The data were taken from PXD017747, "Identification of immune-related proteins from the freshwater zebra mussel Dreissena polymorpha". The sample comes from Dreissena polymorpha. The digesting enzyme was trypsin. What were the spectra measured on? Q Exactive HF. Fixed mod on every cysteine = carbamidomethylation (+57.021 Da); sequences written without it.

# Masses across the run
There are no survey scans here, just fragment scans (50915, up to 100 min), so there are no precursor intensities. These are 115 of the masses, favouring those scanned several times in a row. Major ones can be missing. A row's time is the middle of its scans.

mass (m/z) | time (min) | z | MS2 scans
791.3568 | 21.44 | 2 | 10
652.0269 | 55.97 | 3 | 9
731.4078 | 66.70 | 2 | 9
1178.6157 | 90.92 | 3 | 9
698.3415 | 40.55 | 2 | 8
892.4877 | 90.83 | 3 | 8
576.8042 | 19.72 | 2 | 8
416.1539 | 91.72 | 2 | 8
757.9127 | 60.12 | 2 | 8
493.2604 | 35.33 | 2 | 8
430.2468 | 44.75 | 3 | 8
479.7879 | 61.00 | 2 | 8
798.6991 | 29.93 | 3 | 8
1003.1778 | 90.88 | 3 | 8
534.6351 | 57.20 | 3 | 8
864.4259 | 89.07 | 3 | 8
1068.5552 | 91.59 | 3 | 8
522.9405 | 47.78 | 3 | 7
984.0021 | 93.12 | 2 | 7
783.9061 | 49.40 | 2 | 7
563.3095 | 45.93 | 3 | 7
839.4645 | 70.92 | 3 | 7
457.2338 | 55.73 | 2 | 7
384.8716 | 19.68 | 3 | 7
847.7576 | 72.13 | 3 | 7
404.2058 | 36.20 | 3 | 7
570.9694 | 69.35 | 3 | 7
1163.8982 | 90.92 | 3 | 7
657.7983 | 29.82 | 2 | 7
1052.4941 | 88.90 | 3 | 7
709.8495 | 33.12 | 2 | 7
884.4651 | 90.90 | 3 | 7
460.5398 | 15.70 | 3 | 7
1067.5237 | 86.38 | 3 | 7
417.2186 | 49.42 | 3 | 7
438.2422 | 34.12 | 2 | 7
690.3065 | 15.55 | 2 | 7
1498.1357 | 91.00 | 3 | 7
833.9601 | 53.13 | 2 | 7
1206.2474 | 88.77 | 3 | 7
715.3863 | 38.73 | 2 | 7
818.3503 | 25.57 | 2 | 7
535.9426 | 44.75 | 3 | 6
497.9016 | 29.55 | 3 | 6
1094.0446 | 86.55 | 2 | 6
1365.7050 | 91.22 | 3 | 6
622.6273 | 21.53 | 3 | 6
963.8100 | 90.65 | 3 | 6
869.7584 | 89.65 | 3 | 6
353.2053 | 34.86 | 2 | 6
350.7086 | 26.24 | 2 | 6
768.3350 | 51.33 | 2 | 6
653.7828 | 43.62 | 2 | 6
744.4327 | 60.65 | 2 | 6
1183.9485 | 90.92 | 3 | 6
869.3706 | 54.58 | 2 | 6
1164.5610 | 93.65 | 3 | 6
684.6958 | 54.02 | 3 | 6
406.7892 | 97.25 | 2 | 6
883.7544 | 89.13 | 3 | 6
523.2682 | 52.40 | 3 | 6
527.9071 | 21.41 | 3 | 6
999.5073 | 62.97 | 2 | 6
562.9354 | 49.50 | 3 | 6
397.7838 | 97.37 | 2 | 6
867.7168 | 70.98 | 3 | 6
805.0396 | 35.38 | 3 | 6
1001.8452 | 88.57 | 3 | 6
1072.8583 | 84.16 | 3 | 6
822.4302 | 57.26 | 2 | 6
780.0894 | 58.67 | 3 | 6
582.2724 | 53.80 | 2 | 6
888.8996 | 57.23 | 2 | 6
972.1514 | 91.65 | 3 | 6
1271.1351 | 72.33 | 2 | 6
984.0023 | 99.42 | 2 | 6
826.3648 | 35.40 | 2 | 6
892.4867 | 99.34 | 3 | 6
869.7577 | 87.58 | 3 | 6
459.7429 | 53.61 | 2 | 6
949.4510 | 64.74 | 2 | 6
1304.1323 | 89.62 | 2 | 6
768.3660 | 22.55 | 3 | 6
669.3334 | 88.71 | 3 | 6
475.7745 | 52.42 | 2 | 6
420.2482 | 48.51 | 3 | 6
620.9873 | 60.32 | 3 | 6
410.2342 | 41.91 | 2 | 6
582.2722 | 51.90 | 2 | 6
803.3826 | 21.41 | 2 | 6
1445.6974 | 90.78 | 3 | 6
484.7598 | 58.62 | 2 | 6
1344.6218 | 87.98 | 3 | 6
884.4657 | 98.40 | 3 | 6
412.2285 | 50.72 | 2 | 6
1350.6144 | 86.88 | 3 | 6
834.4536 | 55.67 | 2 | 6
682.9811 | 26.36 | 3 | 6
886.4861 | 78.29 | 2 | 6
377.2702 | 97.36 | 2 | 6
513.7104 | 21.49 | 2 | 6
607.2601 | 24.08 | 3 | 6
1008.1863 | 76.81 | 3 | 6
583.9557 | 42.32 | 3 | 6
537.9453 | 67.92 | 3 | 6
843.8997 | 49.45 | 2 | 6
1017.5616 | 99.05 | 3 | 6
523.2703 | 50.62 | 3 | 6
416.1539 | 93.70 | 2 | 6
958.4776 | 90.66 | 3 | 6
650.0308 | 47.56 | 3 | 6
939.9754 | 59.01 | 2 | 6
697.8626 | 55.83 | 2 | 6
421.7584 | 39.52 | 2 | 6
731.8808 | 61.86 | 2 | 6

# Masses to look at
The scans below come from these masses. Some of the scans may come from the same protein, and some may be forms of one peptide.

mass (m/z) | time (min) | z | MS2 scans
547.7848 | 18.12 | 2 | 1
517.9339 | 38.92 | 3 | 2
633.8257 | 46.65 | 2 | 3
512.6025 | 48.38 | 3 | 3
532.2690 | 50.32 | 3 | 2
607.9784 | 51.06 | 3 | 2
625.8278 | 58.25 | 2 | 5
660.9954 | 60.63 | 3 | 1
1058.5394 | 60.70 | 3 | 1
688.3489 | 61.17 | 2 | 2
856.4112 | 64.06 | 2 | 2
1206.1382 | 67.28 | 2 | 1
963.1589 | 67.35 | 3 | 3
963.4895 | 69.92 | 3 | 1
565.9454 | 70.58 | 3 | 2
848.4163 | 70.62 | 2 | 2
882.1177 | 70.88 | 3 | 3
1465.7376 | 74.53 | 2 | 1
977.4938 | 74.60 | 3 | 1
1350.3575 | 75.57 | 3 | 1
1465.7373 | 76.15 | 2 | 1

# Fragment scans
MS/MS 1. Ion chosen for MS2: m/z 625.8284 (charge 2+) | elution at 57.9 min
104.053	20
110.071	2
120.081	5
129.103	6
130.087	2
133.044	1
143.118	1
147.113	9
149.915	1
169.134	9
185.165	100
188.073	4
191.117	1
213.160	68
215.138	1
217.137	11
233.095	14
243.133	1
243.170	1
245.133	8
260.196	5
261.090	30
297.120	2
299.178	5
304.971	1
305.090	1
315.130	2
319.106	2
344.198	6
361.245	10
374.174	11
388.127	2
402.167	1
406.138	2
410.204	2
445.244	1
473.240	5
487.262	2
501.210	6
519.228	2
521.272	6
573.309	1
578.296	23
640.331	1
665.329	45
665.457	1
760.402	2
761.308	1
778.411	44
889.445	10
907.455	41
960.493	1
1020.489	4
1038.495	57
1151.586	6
Identified fragments:
  185.165 a2
  213.160 b2
  1038.495 y9
  665.329 y6
  778.411 y7
  907.455 y8
  261.090 internal-ME
  578.296 y5
  104.053 M immonium
  233.095 internal-ME-CO
  374.174 internal-LME
  217.137 internal-LM-CO
  889.445 y8-H2O
  361.245 y3
  147.113 y1
  245.133 internal-LM
  1151.586 y10
  129.103 y1-H2O
  521.272 y4
  344.198 b3
  260.196 y2
  473.240 b4
  1020.489 y9-H2O
  319.106 internal-GCT
  406.138 internal-SGCT
  760.402 y7-H2O
  130.087 y1-NH3
  445.244 a4
  305.090 internal-SGC
  243.133 internal-EL
  133.044 C(cam) immonium
  243.170 y2-NH3
  215.138 internal-TL
Best candidate: VLMELSGCTLK, confident
From: Vitellogenin domain-containing protein (DPMN_192633, A0A9D4BFA6)

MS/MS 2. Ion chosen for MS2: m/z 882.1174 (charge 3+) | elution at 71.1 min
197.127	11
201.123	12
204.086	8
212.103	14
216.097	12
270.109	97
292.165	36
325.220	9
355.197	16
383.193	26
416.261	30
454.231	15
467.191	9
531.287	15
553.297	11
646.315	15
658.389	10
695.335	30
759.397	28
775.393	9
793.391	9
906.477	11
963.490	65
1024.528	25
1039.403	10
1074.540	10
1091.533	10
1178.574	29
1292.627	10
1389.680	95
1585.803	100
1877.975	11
Identified fragments:
  1585.803 y14
  270.109 internal-PGD
  1389.680 y12
  963.490 y8
  292.165 internal-YK
  416.261 y3
  695.335 y12^2
  1178.574 y10
  759.397 y6
  383.193 internal-PGDI
  646.315 y5
  454.231 internal-PGDIA
  531.287 y4
  212.103 internal-PN
  216.097 b3
  906.477 y7
  553.297 internal-PGDIAV
  197.127 internal-PV
  1074.540 y9-NH3
  1292.627 y11
  1091.533 y9
  467.191 b6-H2O
  793.391 y14^2
  325.220 internal-KPV
Best candidate: GASPGDIAVYKPVPNSQGFLDDLQR, confident
From: Vitellogenin domain-containing protein (DPMN_192633, A0A9D4BFA6)

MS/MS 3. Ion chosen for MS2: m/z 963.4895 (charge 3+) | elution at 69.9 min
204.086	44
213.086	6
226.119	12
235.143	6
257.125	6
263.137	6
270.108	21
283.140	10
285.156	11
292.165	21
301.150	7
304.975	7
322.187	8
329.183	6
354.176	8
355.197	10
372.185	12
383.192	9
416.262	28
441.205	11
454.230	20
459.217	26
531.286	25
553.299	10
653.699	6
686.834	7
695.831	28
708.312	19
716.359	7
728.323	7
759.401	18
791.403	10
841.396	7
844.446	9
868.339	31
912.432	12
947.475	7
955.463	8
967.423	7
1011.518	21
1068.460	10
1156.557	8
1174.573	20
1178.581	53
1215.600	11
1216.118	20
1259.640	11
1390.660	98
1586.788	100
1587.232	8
Compared with scan 2, the neutral mass is about 244.12 Da heavier. The peaks in common include that scan's y3, y4, y6 and y10.
Identified fragments:
  1586.788 y14
  1390.660 y12
  1178.581 y10
  695.831 y12^2
  416.262 y3
  459.217 b5
  531.286 y4
  270.108 internal-PGD
  1011.518 b11
  292.165 internal-YK
  1174.573 b12
  454.230 internal-PGDIA
  759.401 y6
  226.119 b2-H2O
  372.185 b4
  912.432 b10
  441.205 b5-H2O
  1215.600 y22^2
  553.299 internal-PGDIAV
  283.140 b3-H2O
  383.192 internal-PGDI
  1156.557 b12-H2O
  354.176 b4-H2O
  301.150 b3
  728.323 b8
  686.834 y12-H2O^2
  841.396 b9
  235.143 internal-VY-CO
  213.086 internal-PN(deam)
  263.137 internal-VY
Best candidate: DKGASPGDIAVYKPVPN(deam)SQGFLDDLQR, confident
From: Vitellogenin domain-containing protein (DPMN_192633, A0A9D4BFA6)

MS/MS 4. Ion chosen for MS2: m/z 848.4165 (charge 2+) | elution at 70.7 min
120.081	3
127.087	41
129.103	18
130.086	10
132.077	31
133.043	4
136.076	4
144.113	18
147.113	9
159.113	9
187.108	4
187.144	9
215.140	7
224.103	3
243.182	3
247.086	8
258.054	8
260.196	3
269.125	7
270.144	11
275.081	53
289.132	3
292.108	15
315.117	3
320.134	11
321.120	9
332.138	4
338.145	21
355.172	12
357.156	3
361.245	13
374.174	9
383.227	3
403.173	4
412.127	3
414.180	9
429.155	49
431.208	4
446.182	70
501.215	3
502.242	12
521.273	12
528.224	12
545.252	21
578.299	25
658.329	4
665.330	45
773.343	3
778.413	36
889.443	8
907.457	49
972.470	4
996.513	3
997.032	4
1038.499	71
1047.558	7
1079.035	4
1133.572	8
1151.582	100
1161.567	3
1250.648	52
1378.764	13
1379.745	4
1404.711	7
Compared with scan 1, the neutral mass is about 445.18 Da heavier. Recurring here: scan 1's y3, y4, y5, y6, y7, y8, y9 and y10. Moved by the same mass: that scan's b2 to 658.329 (b5 here).
Identified fragments:
  1151.582 y10
  1038.499 y9
  446.182 b3
  275.081 b2
  1250.648 y11
  429.155 b3-NH3
  907.457 y8
  665.330 y6
  778.413 y7
  578.299 y5
  545.252 b4
  129.103 y1-H2O
  361.245 y3
  528.224 b4-NH3
  521.273 y4
  130.086 y1-NH3
  374.174 internal-LME
  187.144 internal-TL-CO
  147.113 y1
  889.443 y8-H2O
  247.086 a2
  258.054 b2-NH3
  1133.572 y10-H2O
  215.140 internal-TL
  658.329 b5
  431.208 internal-CK(carb)V
  332.138 internal-CK(carb)
  133.043 C(cam) immonium
  260.196 y2
Best candidate: NCK(carb)VLMELSGCTLK, fairly confident
From: Vitellogenin domain-containing protein (DPMN_192633, A0A9D4BFA6)

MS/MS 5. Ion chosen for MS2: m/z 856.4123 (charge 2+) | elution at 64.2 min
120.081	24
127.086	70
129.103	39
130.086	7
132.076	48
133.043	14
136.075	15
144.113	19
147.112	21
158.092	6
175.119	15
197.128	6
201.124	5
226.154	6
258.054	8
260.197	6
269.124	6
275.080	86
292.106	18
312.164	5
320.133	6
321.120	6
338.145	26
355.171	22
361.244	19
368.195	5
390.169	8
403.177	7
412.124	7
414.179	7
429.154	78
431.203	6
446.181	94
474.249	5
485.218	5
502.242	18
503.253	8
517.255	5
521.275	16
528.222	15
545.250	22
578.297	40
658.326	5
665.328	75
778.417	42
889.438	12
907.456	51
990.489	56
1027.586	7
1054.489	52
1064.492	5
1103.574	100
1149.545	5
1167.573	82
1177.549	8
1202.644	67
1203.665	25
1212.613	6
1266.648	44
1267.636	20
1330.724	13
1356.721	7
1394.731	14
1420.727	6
Compared with scan 4, this peptide measures about 15.99 Da heavier. Shared peaks include that scan's y1, y2, y3, y4, y5, y6, y7 and y8. Moved by the same mass: that scan's y9 to 1054.489, y10 to 1167.573, y11 to 1266.648.
Identified fragments:
  1103.574 y10-CH4SO
  446.181 b3
  275.080 b2
  1167.573 y10
  429.154 b3-NH3
  665.328 y6
  1202.644 y11-CH4SO
  990.489 y9-CH4SO
  1054.489 y9
  907.456 y8
  1266.648 y11
  778.417 y7
  578.297 y5
  129.103 y1-H2O
  545.250 b4
  147.112 y1
  361.244 y3
  521.275 y4
  528.222 b4-NH3
  133.043 C(cam) immonium
  889.438 y8-H2O
  258.054 b2-NH3
  390.169 internal-LM(ox)E
  503.253 internal-LM(ox)EL
  130.086 y1-NH3
  431.203 internal-CK(carb)V
  1420.727 y12-NH3
  260.197 y2
  517.255 a4
  201.124 internal-LS
Best candidate: NCK(carb)VLM(ox)ELSGCTLK, fairly confident
From: Vitellogenin domain-containing protein (DPMN_192633, A0A9D4BFA6)

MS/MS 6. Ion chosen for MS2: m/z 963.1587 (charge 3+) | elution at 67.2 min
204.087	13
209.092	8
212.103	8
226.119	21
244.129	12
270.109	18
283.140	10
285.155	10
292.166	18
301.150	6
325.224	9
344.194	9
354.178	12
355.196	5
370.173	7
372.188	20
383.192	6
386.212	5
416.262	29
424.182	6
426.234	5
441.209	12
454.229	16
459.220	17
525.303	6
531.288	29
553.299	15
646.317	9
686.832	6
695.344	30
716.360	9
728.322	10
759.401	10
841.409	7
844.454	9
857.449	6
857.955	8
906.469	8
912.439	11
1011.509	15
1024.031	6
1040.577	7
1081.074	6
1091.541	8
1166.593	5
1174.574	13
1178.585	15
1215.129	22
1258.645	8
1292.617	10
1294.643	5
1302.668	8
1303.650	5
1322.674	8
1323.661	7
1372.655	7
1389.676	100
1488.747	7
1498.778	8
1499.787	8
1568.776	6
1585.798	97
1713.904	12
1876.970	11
Compared with scan 3, this peptide measures about 0.99 Da lighter. Recurring here: scan 3's b9, b10, b11, b12, y3, y4, y6 and y10. Shifted by that mass, divided by the ion's charge: that scan's y12 to 1389.676, y12^2 to 695.344, y14 to 1585.798, y22^2 to 1215.129.
Identified fragments:
  1389.676 y12
  1585.798 y14
  695.344 y12^2
  531.288 y4
  416.262 y3
  1215.129 y22^2
  226.119 b2-H2O
  372.188 b4
  270.109 internal-PGD
  292.166 internal-YK
  459.220 b5
  454.229 internal-PGDIA
  1178.585 y10
  1011.509 b11
  553.299 internal-PGDIAV
  1174.574 b12
  1713.904 y15
  244.129 b2
  354.178 b4-H2O
  441.209 b5-H2O
  1876.970 y16
  912.439 b10
  728.322 b8
  759.401 y6
  1292.617 y11
  283.140 b3-H2O
  325.224 internal-KPV
  646.317 y5
  344.194 a4
  1302.668 b13
  1499.787 b15 13C
  1322.674 y25^2
  1258.645 y23^2
  212.103 internal-PN
  857.955 y15^2 13C
  906.469 y7
  1091.541 y9
  1498.778 b15
  841.409 b9
  1372.655 y12-NH3
  1488.747 y13
  1568.776 y14-NH3
  383.192 internal-PGDI
  301.150 b3
  857.449 y15^2
  1024.031 y18^2
  686.832 y12-NH3^2
  1166.593 y21^2
Best candidate: DKGASPGDIAVYKPVPNSQGFLDDLQR, confident
From: Vitellogenin domain-containing protein (DPMN_192633, A0A9D4BFA6)

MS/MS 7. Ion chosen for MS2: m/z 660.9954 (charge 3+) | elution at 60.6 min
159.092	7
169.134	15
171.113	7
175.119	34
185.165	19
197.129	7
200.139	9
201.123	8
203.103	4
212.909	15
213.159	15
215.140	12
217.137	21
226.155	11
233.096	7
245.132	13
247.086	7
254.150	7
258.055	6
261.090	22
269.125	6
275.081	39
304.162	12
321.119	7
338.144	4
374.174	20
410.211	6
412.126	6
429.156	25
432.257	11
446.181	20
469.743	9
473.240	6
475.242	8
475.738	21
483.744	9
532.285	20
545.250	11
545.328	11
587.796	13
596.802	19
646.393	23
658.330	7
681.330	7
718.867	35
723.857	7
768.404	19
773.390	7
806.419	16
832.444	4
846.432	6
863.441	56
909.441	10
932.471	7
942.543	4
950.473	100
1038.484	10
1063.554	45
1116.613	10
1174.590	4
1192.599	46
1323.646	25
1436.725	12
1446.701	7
Compared with scan 4, this peptide measures about 285.15 Da heavier. Recurring here: scan 4's b2, b3, b4 and b5. Shifted by that mass: that scan's y1 to 432.257 (y3 here), y3 to 646.393 (y5 here), y4 to 806.419 (y6 here), y5 to 863.441 (y7 here), y6 to 950.473 (y8 here).
Identified fragments:
  950.473 y8
  863.441 y7
  1192.599 y10
  1063.554 y9
  275.081 b2
  718.867 y12^2
  175.119 y1
  1323.646 y11
  429.156 b3-NH3
  646.393 y5
  261.090 internal-ME
  217.137 internal-LM-CO
  475.738 y8^2
  374.174 internal-LME
  532.285 y9^2
  446.181 b3
  185.165 internal-VL-CO
  596.802 y10^2
  768.404 y13^2
  806.419 y6
  213.159 internal-VL
  245.132 internal-LM
  587.796 y10-H2O^2
  304.162 y2
  215.140 internal-TL
  1436.725 y12
  545.250 b4
  432.257 y3
  201.123 internal-LS
  233.096 internal-ME-CO
  247.086 a2
  197.129 internal-TL-H2O
  932.471 y8-H2O
  658.330 b5
  258.055 b2-NH3
  473.240 internal-VLME
  1174.590 y10-H2O
Best candidate: NCK(carb)VLMELSGCTLKER, fairly confident
From: Vitellogenin domain-containing protein (DPMN_192633, A0A9D4BFA6)

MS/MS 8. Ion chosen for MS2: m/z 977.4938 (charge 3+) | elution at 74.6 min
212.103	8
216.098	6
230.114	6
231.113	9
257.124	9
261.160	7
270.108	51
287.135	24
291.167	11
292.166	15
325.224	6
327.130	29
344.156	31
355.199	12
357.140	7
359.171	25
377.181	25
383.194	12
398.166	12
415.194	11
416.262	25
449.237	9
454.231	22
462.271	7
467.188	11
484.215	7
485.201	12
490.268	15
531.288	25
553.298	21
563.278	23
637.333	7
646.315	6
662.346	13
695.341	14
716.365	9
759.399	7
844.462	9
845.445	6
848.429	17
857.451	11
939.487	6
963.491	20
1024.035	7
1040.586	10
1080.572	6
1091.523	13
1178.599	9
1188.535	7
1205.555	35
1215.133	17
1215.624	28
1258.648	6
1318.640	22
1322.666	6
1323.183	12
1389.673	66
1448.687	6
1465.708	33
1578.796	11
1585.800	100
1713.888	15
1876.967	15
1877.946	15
Relative to scan 6, the neutral mass is about 43.01 Da heavier. Recurring here: that scan's y14, y15, y15^2, y16, y18^2, y22^2, y23^2 and y25^2. Shifted by that mass: that scan's b2 to 287.135, b3 to 344.156, b4 to 415.194.
Identified fragments:
  1585.800 y14
  1389.673 y12
  270.108 b2-NH3
  344.156 b3
  327.130 b3-NH3
  531.288 y4
  416.262 y3
  287.135 b2
  454.231 internal-PGDIA
  553.298 internal-PGDIAV
  963.491 y8
  1215.133 y22^2
  1713.888 y15
  1876.967 y16
  292.166 internal-YK
  695.341 y12^2
  398.166 b4-NH3
  485.201 b5-NH3
  383.194 internal-PGDI
  857.451 y15^2
  415.194 b4
  212.103 internal-PN
  357.140 internal-SPGD
  759.399 y6
  484.215 b5-H2O
  462.271 internal-AVYK
  1024.035 y18^2
  261.160 internal-FL
  1258.648 y23^2
  325.224 internal-KPV
  1322.666 y25^2
  1080.572 y19^2
  646.315 y5
  216.098 internal-SQ
Best candidate: DK(carb)GASPGDIAVYKPVPNSQGFLDDLQR, fairly confident
From: Vitellogenin domain-containing protein (DPMN_192633, A0A9D4BFA6)

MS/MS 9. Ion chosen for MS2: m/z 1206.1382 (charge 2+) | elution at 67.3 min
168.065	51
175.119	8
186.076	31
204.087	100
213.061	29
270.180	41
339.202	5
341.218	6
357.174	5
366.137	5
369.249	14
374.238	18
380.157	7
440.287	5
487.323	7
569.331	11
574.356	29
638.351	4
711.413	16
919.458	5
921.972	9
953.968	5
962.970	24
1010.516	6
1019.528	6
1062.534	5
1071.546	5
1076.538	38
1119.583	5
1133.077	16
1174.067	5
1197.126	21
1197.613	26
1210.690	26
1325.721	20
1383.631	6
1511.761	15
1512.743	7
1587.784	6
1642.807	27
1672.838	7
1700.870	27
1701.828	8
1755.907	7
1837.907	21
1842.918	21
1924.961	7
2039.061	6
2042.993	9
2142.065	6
Identified fragments:
  270.180 b3
  1076.538 b20^2
  574.356 y5
  1700.870 b16
  1642.807 y14
  1197.613 parent-NH3^2
  1210.690 y10
  962.970 b18^2
  1197.126 parent-H2O^2
  1837.907 b17
  1842.918 y16
  1325.721 y11
  374.238 y3
  1133.077 b21^2
  711.413 y6
  1511.761 y13
  369.249 b4
  569.331 b6
  2042.993 y18
  921.972 y16^2
  487.323 y4
  1924.961 b18
  1755.907 y15
  2142.065 y19
  341.218 internal-LNI
  1010.516 b19-H2O^2
  1587.784 b15
  1019.528 b19^2
  953.968 b18-H2O^2
  1062.534 y19-H2O^2
  1119.583 y20-NH3^2
  1071.546 y19^2
  440.287 b5
  919.458 b17^2
  638.351 b7-H2O
Best candidate: GVIVAESIMADDRETLHSLNIK, confident
From: Vitellogenin domain-containing protein (DPMN_192633, A0A9D4BFA6)

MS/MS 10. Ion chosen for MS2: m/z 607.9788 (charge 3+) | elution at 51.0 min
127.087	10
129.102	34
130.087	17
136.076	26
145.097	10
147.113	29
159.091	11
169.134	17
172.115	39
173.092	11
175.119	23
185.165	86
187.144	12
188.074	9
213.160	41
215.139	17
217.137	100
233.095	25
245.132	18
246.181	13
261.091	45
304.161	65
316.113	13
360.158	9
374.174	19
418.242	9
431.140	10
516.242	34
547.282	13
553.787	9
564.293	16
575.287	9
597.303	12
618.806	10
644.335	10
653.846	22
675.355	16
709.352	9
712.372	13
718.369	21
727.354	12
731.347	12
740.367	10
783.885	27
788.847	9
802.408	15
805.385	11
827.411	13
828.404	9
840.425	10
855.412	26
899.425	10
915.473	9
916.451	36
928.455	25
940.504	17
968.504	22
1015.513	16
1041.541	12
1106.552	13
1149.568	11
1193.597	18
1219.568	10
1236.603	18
Identified fragments: none made
Best candidate: no peptide assigned

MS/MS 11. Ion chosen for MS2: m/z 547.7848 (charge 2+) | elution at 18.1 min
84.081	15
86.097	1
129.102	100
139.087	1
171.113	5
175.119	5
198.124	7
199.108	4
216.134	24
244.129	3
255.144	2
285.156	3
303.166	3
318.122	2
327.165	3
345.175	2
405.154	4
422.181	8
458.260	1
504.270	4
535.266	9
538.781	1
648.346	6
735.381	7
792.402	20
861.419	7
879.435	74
Identified fragments:
  879.435 y8
  216.134 b2
  792.402 y7
  84.081 K-NH3 immonium
  535.266 y4
  422.181 y3
  198.124 b2-H2O
  861.419 y8-H2O
  735.381 y6
  648.346 y5
  175.119 y1
  405.154 y3-NH3
  504.270 y9^2
  199.108 b2-NH3
  285.156 b3-H2O
  303.166 b3
  345.175 internal-SGSL
  318.122 y2-NH3
  538.781 parent-H2O^2
  86.097 L/I immonium
Best candidate: SKSGSLISCR, confident
From: Vitellogenin domain-containing protein (DPMN_192633, A0A9D4BFA6)

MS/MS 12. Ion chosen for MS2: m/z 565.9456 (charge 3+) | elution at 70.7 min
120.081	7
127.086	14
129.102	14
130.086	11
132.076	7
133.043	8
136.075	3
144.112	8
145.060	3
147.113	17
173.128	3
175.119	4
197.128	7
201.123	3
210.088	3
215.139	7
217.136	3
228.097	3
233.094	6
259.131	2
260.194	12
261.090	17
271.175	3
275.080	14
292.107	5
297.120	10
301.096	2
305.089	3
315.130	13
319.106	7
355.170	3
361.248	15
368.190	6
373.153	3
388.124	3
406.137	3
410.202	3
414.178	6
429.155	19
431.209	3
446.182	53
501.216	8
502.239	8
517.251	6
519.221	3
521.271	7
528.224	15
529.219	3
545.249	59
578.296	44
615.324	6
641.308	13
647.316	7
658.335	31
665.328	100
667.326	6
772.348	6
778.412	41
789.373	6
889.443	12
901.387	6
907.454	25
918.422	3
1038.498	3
Same neutral mass as scan 4, at another charge and at about the same time. The peaks in common include that scan's y2, y3, y4, y5, y6, y7, y8 and y9.
Identified fragments:
  665.328 y6
  545.249 b4
  446.182 b3
  578.296 y5
  778.412 y7
  658.335 b5
  907.454 y8
  429.155 b3-NH3
  261.090 internal-ME
  147.113 y1
  361.248 y3
  528.224 b4-NH3
  129.102 y1-H2O
  275.080 b2
  641.308 b5-NH3
  889.443 y8-H2O
  260.194 y2
  130.086 y1-NH3
  133.043 C(cam) immonium
  197.128 internal-TL-H2O
  521.271 y4
  215.139 internal-TL
  647.316 y6-H2O
  319.106 internal-GCT
  789.373 b6
  517.251 a4
  901.387 b7-NH3
  233.094 internal-ME-CO
  772.348 b6-NH3
  305.089 internal-SGC
  431.209 internal-CK(carb)V
  406.137 internal-SGCT
  1038.498 y9
  145.060 internal-SG
  271.175 internal-K(carb)V
  201.123 internal-LS
  918.422 b7
  173.128 internal-LS-CO
  301.096 internal-GCT-H2O
Best candidate: NCK(carb)VLMELSGCTLK, fairly confident
From: Vitellogenin domain-containing protein (DPMN_192633, A0A9D4BFA6)

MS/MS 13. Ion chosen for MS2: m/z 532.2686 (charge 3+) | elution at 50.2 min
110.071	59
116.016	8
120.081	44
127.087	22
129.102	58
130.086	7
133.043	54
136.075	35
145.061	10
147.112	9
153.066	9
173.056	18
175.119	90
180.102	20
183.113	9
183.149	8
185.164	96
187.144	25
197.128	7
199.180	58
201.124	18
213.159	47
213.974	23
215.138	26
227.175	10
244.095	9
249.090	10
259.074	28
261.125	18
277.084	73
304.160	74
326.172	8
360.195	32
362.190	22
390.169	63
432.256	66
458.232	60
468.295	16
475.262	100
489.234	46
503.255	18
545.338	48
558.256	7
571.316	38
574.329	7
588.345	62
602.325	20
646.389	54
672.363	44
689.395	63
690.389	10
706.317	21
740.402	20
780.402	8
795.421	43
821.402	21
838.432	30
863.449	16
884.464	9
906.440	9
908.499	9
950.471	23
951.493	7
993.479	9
Identified fragments:
  475.262 y3
  185.164 a2
  175.119 y1
  304.160 y2
  689.395 y5
  390.169 internal-LM(ox)E
  588.345 y4
  458.232 y3-NH3
  133.043 C(cam) immonium
  213.159 b2
  489.234 b4
  672.363 y5-NH3
  571.316 y4-NH3
  360.195 b3
  602.325 b5
  503.255 internal-LM(ox)EL
  993.479 y8
  906.440 y7
  574.329 a5
Best candidate: VLM(ox)ELSGCTLK(carb)ER, fairly confident
From: Vitellogenin domain-containing protein (DPMN_192633, A0A9D4BFA6)

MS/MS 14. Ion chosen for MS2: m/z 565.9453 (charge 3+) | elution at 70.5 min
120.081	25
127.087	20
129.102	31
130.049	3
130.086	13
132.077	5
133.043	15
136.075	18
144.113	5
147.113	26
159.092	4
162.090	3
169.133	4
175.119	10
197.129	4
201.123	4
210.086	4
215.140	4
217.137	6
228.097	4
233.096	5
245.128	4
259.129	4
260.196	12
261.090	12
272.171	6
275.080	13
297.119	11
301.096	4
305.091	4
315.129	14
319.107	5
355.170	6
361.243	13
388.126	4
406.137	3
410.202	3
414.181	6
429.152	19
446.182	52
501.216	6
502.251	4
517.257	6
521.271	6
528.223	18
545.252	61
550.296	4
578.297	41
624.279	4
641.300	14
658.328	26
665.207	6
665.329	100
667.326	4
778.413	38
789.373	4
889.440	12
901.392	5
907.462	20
The same precursor as scan 12 and at about the same time. Recurring here: that scan's y1, y2, y3, y4, y5, y6, y7 and y8.
Identified fragments:
  665.329 y6
  545.252 b4
  446.182 b3
  578.297 y5
  778.413 y7
  129.102 y1-H2O
  658.328 b5
  147.113 y1
  907.462 y8
  429.152 b3-NH3
  528.223 b4-NH3
  133.043 C(cam) immonium
  641.300 b5-NH3
  275.080 b2
  361.243 y3
  130.086 y1-NH3
  260.196 y2
  261.090 internal-ME
  889.440 y8-H2O
  521.271 y4
  517.257 a4
  901.392 b7-NH3
  319.107 internal-GCT
  233.096 internal-ME-CO
  197.129 internal-TL-H2O
  301.096 internal-GCT-H2O
  789.373 b6
  305.091 internal-SGC
  215.140 internal-TL
  201.123 internal-LS
  406.137 internal-SGCT
Best candidate: NCK(carb)VLMELSGCTLK, fairly confident
From: Vitellogenin domain-containing protein (DPMN_192633, A0A9D4BFA6)

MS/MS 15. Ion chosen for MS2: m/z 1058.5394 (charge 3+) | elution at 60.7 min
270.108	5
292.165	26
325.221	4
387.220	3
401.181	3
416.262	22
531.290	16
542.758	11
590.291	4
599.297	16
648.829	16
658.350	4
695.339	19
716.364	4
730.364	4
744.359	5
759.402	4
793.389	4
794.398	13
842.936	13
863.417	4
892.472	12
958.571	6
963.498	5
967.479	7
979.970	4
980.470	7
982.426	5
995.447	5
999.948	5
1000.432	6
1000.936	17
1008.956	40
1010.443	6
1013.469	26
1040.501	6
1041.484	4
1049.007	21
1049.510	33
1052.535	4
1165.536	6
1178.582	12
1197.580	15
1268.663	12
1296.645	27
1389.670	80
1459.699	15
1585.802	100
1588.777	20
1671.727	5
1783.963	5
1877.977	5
Identified fragments:
  1585.802 y14
  1389.670 y12
  1296.645 b13
  1013.469 b10
  292.165 internal-YK
  416.262 y3
  695.339 y12^2
  531.290 y4
  648.829 b13^2
  599.297 b12^2
  1459.699 b14
  1197.580 b12
  794.398 b15^2
  842.936 b16^2
  1268.663 a13
  892.472 b17^2
  1178.582 y10
  1783.963 b17
  270.108 internal-PGD
  744.359 b7
  963.498 y8
  995.447 b10-H2O
  730.364 b14^2
  1052.535 parent-NH3^3
  793.389 y14^2
  716.364 a7
  759.402 y6
  590.291 b12-H2O^2
  325.221 internal-KPV
  401.181 b3
Best candidate: ERDKGASPGDIAVYKPVPNSQGFLDDLQR with an M+1 precursor, confident
From: Vitellogenin domain-containing protein (DPMN_192633, A0A9D4BFA6)

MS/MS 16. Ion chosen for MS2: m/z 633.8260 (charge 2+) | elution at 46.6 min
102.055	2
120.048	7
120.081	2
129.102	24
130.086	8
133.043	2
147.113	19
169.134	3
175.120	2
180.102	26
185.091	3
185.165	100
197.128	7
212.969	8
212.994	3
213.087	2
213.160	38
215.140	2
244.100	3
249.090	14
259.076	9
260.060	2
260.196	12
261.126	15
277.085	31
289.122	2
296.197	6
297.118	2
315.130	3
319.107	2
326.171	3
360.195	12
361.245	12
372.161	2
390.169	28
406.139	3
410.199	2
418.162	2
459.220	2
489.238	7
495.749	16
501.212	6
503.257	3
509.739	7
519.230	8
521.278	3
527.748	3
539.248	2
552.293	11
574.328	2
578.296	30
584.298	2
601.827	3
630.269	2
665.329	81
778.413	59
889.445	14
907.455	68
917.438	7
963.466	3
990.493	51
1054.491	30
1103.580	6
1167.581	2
Relative to scan 1, the neutral mass is about 16.00 Da heavier. The peaks in common include scan 1's y1, y2, y3, y4, y5, y6, y7 and y8. Shifted by that mass: scan 1's b3 to 360.195, b4 to 489.238, y9 to 1054.491, y10 to 1167.581.
Identified fragments:
  185.165 a2
  665.329 y6
  907.455 y8
  778.413 y7
  990.493 y9-CH4SO
  213.160 b2
  277.085 internal-M(ox)E
  1054.491 y9
  578.296 y5
  390.169 internal-LM(ox)E
  129.102 y1-H2O
  147.113 y1
  495.749 y9-CH4SO^2
  261.126 internal-LM(ox)
  249.090 internal-M(ox)E-CO
  889.445 y8-H2O
  361.245 y3
  360.195 b3
  260.196 y2
  259.076 internal-M(ox)E-H2O
  130.086 y1-NH3
  197.128 internal-TL-H2O
  489.238 b4
  296.197 b3-CH4SO
  1103.580 y10-CH4SO
  521.278 y4
  527.748 y9^2
  406.139 internal-SGCT
  601.827 parent-CH4SO^2
  503.257 internal-LM(ox)EL
  319.107 internal-GCT
  372.161 internal-LM(ox)E-H2O
  1167.581 y10
  215.140 internal-TL
  102.055 E immonium
  133.043 C(cam) immonium
Best candidate: VLM(ox)ELSGCTLK, confident
From: Vitellogenin domain-containing protein (DPMN_192633, A0A9D4BFA6)

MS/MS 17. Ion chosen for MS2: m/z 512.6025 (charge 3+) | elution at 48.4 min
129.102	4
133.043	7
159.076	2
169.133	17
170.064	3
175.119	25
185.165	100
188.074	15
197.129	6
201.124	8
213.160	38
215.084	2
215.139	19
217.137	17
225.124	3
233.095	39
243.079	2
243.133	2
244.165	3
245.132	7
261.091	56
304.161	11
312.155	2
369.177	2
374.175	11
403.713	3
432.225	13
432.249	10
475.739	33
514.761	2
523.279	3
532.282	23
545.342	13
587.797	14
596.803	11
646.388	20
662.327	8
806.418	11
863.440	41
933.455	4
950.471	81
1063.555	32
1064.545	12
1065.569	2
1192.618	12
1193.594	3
Against scan 1, the neutral mass is about 285.14 Da heavier. Shared peaks include that scan's b2. Shifted by that mass: that scan's y2 to 545.342 (y4 here), y3 to 646.388 (y5 here), y4 to 806.418 (y6 here), y5 to 863.440 (y7 here), y6 to 950.471 (y8 here).
Identified fragments:
  185.165 a2
  950.471 y8
  261.091 internal-ME
  863.440 y7
  233.095 internal-ME-CO
  213.160 b2
  475.739 y8^2
  1063.555 y9
  175.119 y1
  532.282 y9^2
  646.388 y5
  215.139 internal-TL
  217.137 internal-LM-CO
  587.797 y10-H2O^2
  545.342 y4
  432.225 y7^2
  806.418 y6
  596.803 y10^2
  374.175 internal-LME
  304.161 y2
  662.327 y11^2
  201.124 internal-LS
  245.132 internal-LM
  133.043 C(cam) immonium
  197.129 internal-TL-H2O
  225.124 internal-EL-H2O
  403.713 y6^2
  523.279 y9-H2O^2
  243.079 internal-ME-H2O
  243.133 internal-EL
Best candidate: VLMELSGCTLKER, confident
From: Vitellogenin domain-containing protein (DPMN_192633, A0A9D4BFA6)

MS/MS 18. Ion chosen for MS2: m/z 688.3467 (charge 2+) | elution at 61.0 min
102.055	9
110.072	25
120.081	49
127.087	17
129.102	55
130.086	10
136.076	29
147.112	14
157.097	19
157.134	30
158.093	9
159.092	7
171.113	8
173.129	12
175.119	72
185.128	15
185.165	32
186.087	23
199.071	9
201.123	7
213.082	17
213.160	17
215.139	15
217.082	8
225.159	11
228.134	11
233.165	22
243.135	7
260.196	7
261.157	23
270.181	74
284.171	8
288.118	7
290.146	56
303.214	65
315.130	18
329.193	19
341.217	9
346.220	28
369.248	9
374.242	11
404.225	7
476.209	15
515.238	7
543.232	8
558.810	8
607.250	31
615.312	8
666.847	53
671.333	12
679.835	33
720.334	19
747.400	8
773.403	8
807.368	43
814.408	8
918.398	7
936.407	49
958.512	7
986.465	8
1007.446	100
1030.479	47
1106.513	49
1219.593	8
Compared with scan 9, this peptide measures about 1035.58 Da lighter. Shared peaks include scan 9's b3 and b4. Shifted by that mass: scan 9's y11 to 290.146 (y2 here), y15 to 720.334 (y6 here).
Identified fragments:
  1007.446 y9
  270.181 b3
  175.119 y1
  290.146 y2
  129.102 a2
  1106.513 y10
  936.407 y8
  807.368 y7
  679.835 parent-NH3^2
  185.165 internal-VI-CO
  607.250 y5
  720.334 y6
  157.097 b2
  213.160 internal-VI
  476.209 y4
  173.129 internal-SI-CO
  158.093 y1-NH3
  102.055 E immonium
  199.071 internal-ES-H2O
  369.248 b4
  171.113 internal-VA
  217.082 internal-ES
  1219.593 y11
  918.398 y8-H2O
  201.123 internal-SI
  288.118 internal-AES
Best candidate: GVIVAESIMADDR, confident
From: Vitellogenin domain-containing protein (DPMN_192633, A0A9D4BFA6)

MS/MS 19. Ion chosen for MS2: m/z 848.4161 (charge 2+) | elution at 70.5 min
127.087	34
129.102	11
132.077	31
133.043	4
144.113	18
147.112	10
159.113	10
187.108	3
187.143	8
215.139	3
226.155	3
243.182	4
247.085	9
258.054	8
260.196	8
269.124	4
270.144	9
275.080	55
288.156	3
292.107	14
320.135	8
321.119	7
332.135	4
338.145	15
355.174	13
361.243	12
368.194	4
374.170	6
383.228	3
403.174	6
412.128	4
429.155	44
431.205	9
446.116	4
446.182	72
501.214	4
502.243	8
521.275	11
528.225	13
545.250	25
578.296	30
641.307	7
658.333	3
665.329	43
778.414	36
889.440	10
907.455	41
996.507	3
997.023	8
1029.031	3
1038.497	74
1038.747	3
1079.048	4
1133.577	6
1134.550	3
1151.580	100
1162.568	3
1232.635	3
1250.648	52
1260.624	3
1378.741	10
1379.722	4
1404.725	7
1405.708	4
The same precursor as scan 4 and at about the same time. Recurring here: that scan's y4, y5, y6, y7, y8, y9, y10 and y11.
Identified fragments:
  1151.580 y10
  1038.497 y9
  446.182 b3
  275.080 b2
  1250.648 y11
  429.155 b3-NH3
  665.329 y6
  907.455 y8
  778.414 y7
  578.296 y5
  545.250 b4
  528.225 b4-NH3
  361.243 y3
  521.275 y4
  129.102 y1-H2O
  889.440 y8-H2O
  147.112 y1
  247.085 a2
  431.205 internal-CK(carb)V
  260.196 y2
  187.143 internal-TL-CO
  258.054 b2-NH3
  1404.725 y12-NH3
  641.307 b5-NH3
  1133.577 y10-H2O
  133.043 C(cam) immonium
  1134.550 y10-NH3
  1232.635 y11-H2O
  658.333 b5
  215.139 internal-TL
Best candidate: NCK(carb)VLMELSGCTLK, fairly confident
From: Vitellogenin domain-containing protein (DPMN_192633, A0A9D4BFA6)

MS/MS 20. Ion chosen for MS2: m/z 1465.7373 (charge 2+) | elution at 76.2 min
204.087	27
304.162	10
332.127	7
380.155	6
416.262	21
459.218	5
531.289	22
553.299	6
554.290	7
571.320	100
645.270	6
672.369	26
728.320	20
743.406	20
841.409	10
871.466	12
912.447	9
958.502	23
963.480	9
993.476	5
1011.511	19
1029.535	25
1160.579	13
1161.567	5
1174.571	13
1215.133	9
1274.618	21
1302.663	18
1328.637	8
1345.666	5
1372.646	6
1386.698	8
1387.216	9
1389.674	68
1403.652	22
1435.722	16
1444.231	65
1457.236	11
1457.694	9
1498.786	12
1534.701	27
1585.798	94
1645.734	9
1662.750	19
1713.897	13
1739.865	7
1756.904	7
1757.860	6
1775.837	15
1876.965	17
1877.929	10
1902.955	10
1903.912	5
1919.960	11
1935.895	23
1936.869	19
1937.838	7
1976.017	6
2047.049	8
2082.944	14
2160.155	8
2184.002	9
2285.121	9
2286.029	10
Identified fragments:
  1585.798 y14
  1389.674 y12
  531.289 y4
  1274.618 y11-H2O
  416.262 y3
  728.320 b8
  1011.511 b11
  1174.571 b12
  1160.579 y10-H2O
  1919.960 y16
  1457.236 parent-NH3^2
  841.409 b9
  1902.955 y16-NH3
  912.447 b10
  963.480 y8
  1328.637 b13-NH3
  1756.904 y15
  1739.865 y15-NH3
  1372.646 y12-NH3
  553.299 internal-PGDIAV
  1161.567 y10-NH3
  459.218 b5
  1345.666 b13
Best candidate: DKGASPGDIAVYK(carb)PVPNSQGFLDDLQR, tentative
From: Vitellogenin domain-containing protein (DPMN_192633, A0A9D4BFA6), if the peptide is right

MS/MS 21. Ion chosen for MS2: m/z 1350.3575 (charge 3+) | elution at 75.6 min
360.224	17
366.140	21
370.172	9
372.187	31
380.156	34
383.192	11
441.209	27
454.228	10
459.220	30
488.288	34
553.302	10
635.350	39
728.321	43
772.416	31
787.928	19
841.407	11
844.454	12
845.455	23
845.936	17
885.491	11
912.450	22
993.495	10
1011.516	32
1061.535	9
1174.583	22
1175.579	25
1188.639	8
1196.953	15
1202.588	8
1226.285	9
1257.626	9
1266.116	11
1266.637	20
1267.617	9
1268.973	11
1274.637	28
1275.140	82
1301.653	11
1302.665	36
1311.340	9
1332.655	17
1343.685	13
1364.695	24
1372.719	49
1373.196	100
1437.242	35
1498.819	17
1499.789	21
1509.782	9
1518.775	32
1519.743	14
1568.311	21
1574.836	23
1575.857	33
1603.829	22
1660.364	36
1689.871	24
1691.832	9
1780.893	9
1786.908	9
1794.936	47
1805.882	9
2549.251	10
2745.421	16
Identified fragments:
  1373.196 y23^2
  1275.140 y21^2
  1794.936 y31^2
  728.321 b8
  635.350 y5
  1302.665 b13
  1660.364 y28^2
  1437.242 y24^2
  488.288 y4
  1011.516 b11
  1518.775 y25^2
  772.416 y6
  372.187 b4
  459.220 b5
  441.209 b5-H2O
  1175.579 b12 13C
  1364.695 y23-NH3^2
  1689.871 y13
  845.455 y13^2
  1574.836 y12
  1174.583 b12
  912.450 b10
  1603.829 y27^2
  1568.311 y26^2
  787.928 y12^2
  360.224 y3
  1498.819 b15
  1343.685 parent-H2O^3
  1266.116 y21-H2O^2
  841.407 b9
  885.491 y7
  383.192 internal-PGDI
  454.228 internal-PGDIA
  993.495 b11-H2O
  553.302 internal-PGDIAV
  2549.251 y21
  1509.782 y25-H2O^2
  1780.893 b18-NH3
  1311.340 y35^3
  1061.535 y17^2
  1786.908 y14-H2O
Best candidate: DKGASPGDIAVYKPVPN(deam)SQGFLDDLQRYELHFQVNK with an M+2 precursor, tentative; else DKGASPGDIAVYKPVPNSQ(deam)GFLDDLQRYELHFQVNK with an M+2 precursor, doubtful
From: Vitellogenin domain-containing protein (DPMN_192633, A0A9D4BFA6)

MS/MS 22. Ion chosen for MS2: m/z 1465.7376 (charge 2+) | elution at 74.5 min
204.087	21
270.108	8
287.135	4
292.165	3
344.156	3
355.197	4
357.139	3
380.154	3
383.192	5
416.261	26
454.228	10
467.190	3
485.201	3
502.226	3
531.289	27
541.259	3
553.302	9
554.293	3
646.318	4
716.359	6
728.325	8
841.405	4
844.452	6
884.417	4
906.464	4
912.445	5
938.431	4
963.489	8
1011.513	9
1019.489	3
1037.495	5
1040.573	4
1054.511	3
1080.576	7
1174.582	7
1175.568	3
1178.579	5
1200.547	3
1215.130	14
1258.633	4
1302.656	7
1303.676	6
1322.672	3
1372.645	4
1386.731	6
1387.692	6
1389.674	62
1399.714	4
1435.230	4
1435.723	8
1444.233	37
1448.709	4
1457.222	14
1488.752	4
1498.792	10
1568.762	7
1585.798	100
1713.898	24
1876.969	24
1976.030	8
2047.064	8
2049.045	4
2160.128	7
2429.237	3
Same neutral mass as scan 8, at another charge and at about the same time. The peaks in common include scan 8's y12, y14, y15, y16, y19^2, y22^2, y23^2 and y25^2.
Identified fragments:
  1585.798 y14
  1389.674 y12
  531.289 y4
  416.261 y3
  1876.969 y16
  1713.898 y15
  1457.222 parent-NH3^2
  1215.130 y22^2
  454.228 internal-PGDIA
  553.302 internal-PGDIAV
  270.108 b2-NH3
  1976.030 y17
  963.489 y8
  2047.064 y18
  2160.128 y19
  1568.762 y14-NH3
  1080.576 y19^2
  1037.495 b11-NH3
  383.192 internal-PGDI
  1178.579 y10
  1488.752 y13
  646.318 y5
  1258.633 y23^2
  1399.714 y26-NH3^2
  884.417 b9
  938.431 b10-NH3
  906.464 y7
  1372.645 y12-NH3
  287.135 b2
  1054.511 b11
  357.139 internal-SPGD
  485.201 b5-NH3
  344.156 b3
  292.165 internal-YK
  2429.237 y22
  1322.672 y25^2
  502.226 b5
  1200.547 b12-NH3
Best candidate: DK(carb)GASPGDIAVYKPVPNSQGFLDDLQR, tentative; else (carb)-DKGASPGDIAVYKPVPNSQGFLDDLQR, doubtful
From: Vitellogenin domain-containing protein (DPMN_192633, A0A9D4BFA6)

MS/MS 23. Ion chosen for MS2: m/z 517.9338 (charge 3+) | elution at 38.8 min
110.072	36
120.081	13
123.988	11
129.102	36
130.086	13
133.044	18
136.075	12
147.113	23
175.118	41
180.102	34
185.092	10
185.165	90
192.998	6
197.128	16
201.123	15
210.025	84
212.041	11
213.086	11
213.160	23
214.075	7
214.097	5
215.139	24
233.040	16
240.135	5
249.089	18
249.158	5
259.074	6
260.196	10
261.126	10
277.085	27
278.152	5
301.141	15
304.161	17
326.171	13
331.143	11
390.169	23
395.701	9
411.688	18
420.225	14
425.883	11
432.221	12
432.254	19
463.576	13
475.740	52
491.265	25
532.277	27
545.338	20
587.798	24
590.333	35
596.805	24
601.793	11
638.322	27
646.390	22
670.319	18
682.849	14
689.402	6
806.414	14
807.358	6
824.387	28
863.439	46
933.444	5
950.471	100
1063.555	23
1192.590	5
Compared with scan 17, the neutral mass is about 15.99 Da heavier. Shared peaks include scan 17's y6, y7, y7^2, y8, y8^2, y9, y9^2 and y10^2. Shifted by that mass, divided by the ion's charge: that scan's y11^2 to 670.319.
Identified fragments:
  950.471 y8
  185.165 a2
  475.740 y8^2
  863.439 y7
  175.118 y1
  638.322 y11-CH4SO^2
  532.277 y9^2
  277.085 internal-M(ox)E
  587.798 y10-H2O^2
  215.139 internal-TL
  596.805 y10^2
  213.160 b2
  1063.555 y9
  390.169 internal-LM(ox)E
  646.390 y5
  545.338 y4
  432.254 y3
  133.044 C(cam) immonium
  249.089 internal-M(ox)E-CO
  670.319 y11^2
  304.161 y2
  197.128 internal-TL-H2O
  201.123 internal-LS
  806.414 y6
  432.221 y7^2
  261.126 internal-LM(ox)
  259.074 internal-M(ox)E-H2O
  1192.590 y10
  933.444 y8-NH3
Best candidate: VLM(ox)ELSGCTLKER, confident
From: Vitellogenin domain-containing protein (DPMN_192633, A0A9D4BFA6)

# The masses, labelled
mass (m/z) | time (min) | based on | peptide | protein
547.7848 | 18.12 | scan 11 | SKSGSLISCR | Vitellogenin domain-containing protein (A0A9D4BFA6)
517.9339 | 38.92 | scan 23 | VLM(ox)ELSGCTLKER | Vitellogenin domain-containing protein (A0A9D4BFA6)
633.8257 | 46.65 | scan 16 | VLM(ox)ELSGCTLK | Vitellogenin domain-containing protein (A0A9D4BFA6)
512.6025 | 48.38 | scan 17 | VLMELSGCTLKER | Vitellogenin domain-containing protein (A0A9D4BFA6)
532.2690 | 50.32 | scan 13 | VLM(ox)ELSGCTLK(carb)ER | Vitellogenin domain-containing protein (A0A9D4BFA6)
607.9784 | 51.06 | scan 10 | not assigned | -
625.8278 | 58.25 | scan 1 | VLMELSGCTLK | Vitellogenin domain-containing protein (A0A9D4BFA6)
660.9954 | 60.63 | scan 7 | NCK(carb)VLMELSGCTLKER | Vitellogenin domain-containing protein (A0A9D4BFA6)
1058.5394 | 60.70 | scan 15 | ERDKGASPGDIAVYKPVPNSQGFLDDLQR with an M+1 precursor | Vitellogenin domain-containing protein (A0A9D4BFA6)
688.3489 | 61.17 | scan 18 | GVIVAESIMADDR | Vitellogenin domain-containing protein (A0A9D4BFA6)
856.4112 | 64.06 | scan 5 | NCK(carb)VLM(ox)ELSGCTLK | Vitellogenin domain-containing protein (A0A9D4BFA6)
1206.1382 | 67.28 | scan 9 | GVIVAESIMADDRETLHSLNIK | Vitellogenin domain-containing protein (A0A9D4BFA6)
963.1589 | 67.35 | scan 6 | DKGASPGDIAVYKPVPNSQGFLDDLQR | Vitellogenin domain-containing protein (A0A9D4BFA6)
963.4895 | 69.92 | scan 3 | DKGASPGDIAVYKPVPN(deam)SQGFLDDLQR | Vitellogenin domain-containing protein (A0A9D4BFA6)
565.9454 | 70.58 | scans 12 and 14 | NCK(carb)VLMELSGCTLK | Vitellogenin domain-containing protein (A0A9D4BFA6)
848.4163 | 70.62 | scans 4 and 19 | NCK(carb)VLMELSGCTLK | Vitellogenin domain-containing protein (A0A9D4BFA6)
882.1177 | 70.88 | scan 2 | GASPGDIAVYKPVPNSQGFLDDLQR | Vitellogenin domain-containing protein (A0A9D4BFA6)
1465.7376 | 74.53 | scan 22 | DK(carb)GASPGDIAVYKPVPNSQGFLDDLQR (site uncertain) | Vitellogenin domain-containing protein (A0A9D4BFA6)
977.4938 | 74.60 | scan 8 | DK(carb)GASPGDIAVYKPVPNSQGFLDDLQR | Vitellogenin domain-containing protein (A0A9D4BFA6)
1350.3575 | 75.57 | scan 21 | DKGASPGDIAVYKPVPN(deam)SQGFLDDLQRYELHFQVNK with an M+2 precursor (uncertain) | Vitellogenin domain-containing protein (A0A9D4BFA6)
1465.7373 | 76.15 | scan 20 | DKGASPGDIAVYK(carb)PVPNSQGFLDDLQR (only a guess) | Vitellogenin domain-containing protein (A0A9D4BFA6), if the peptide is right

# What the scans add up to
- Scans 1, 2, 3, 4, 5, 6, 7, 8, 9, 11, 12, 13, 14, 15, 16, 17, 18, 19, 21, 22 and 23: 11 peptides of Vitellogenin domain-containing protein (DPMN_192633, A0A9D4BFA6). These scans cover residues 69-78 and 86-159 of its 1555 residues. Scan 20 may belong here too.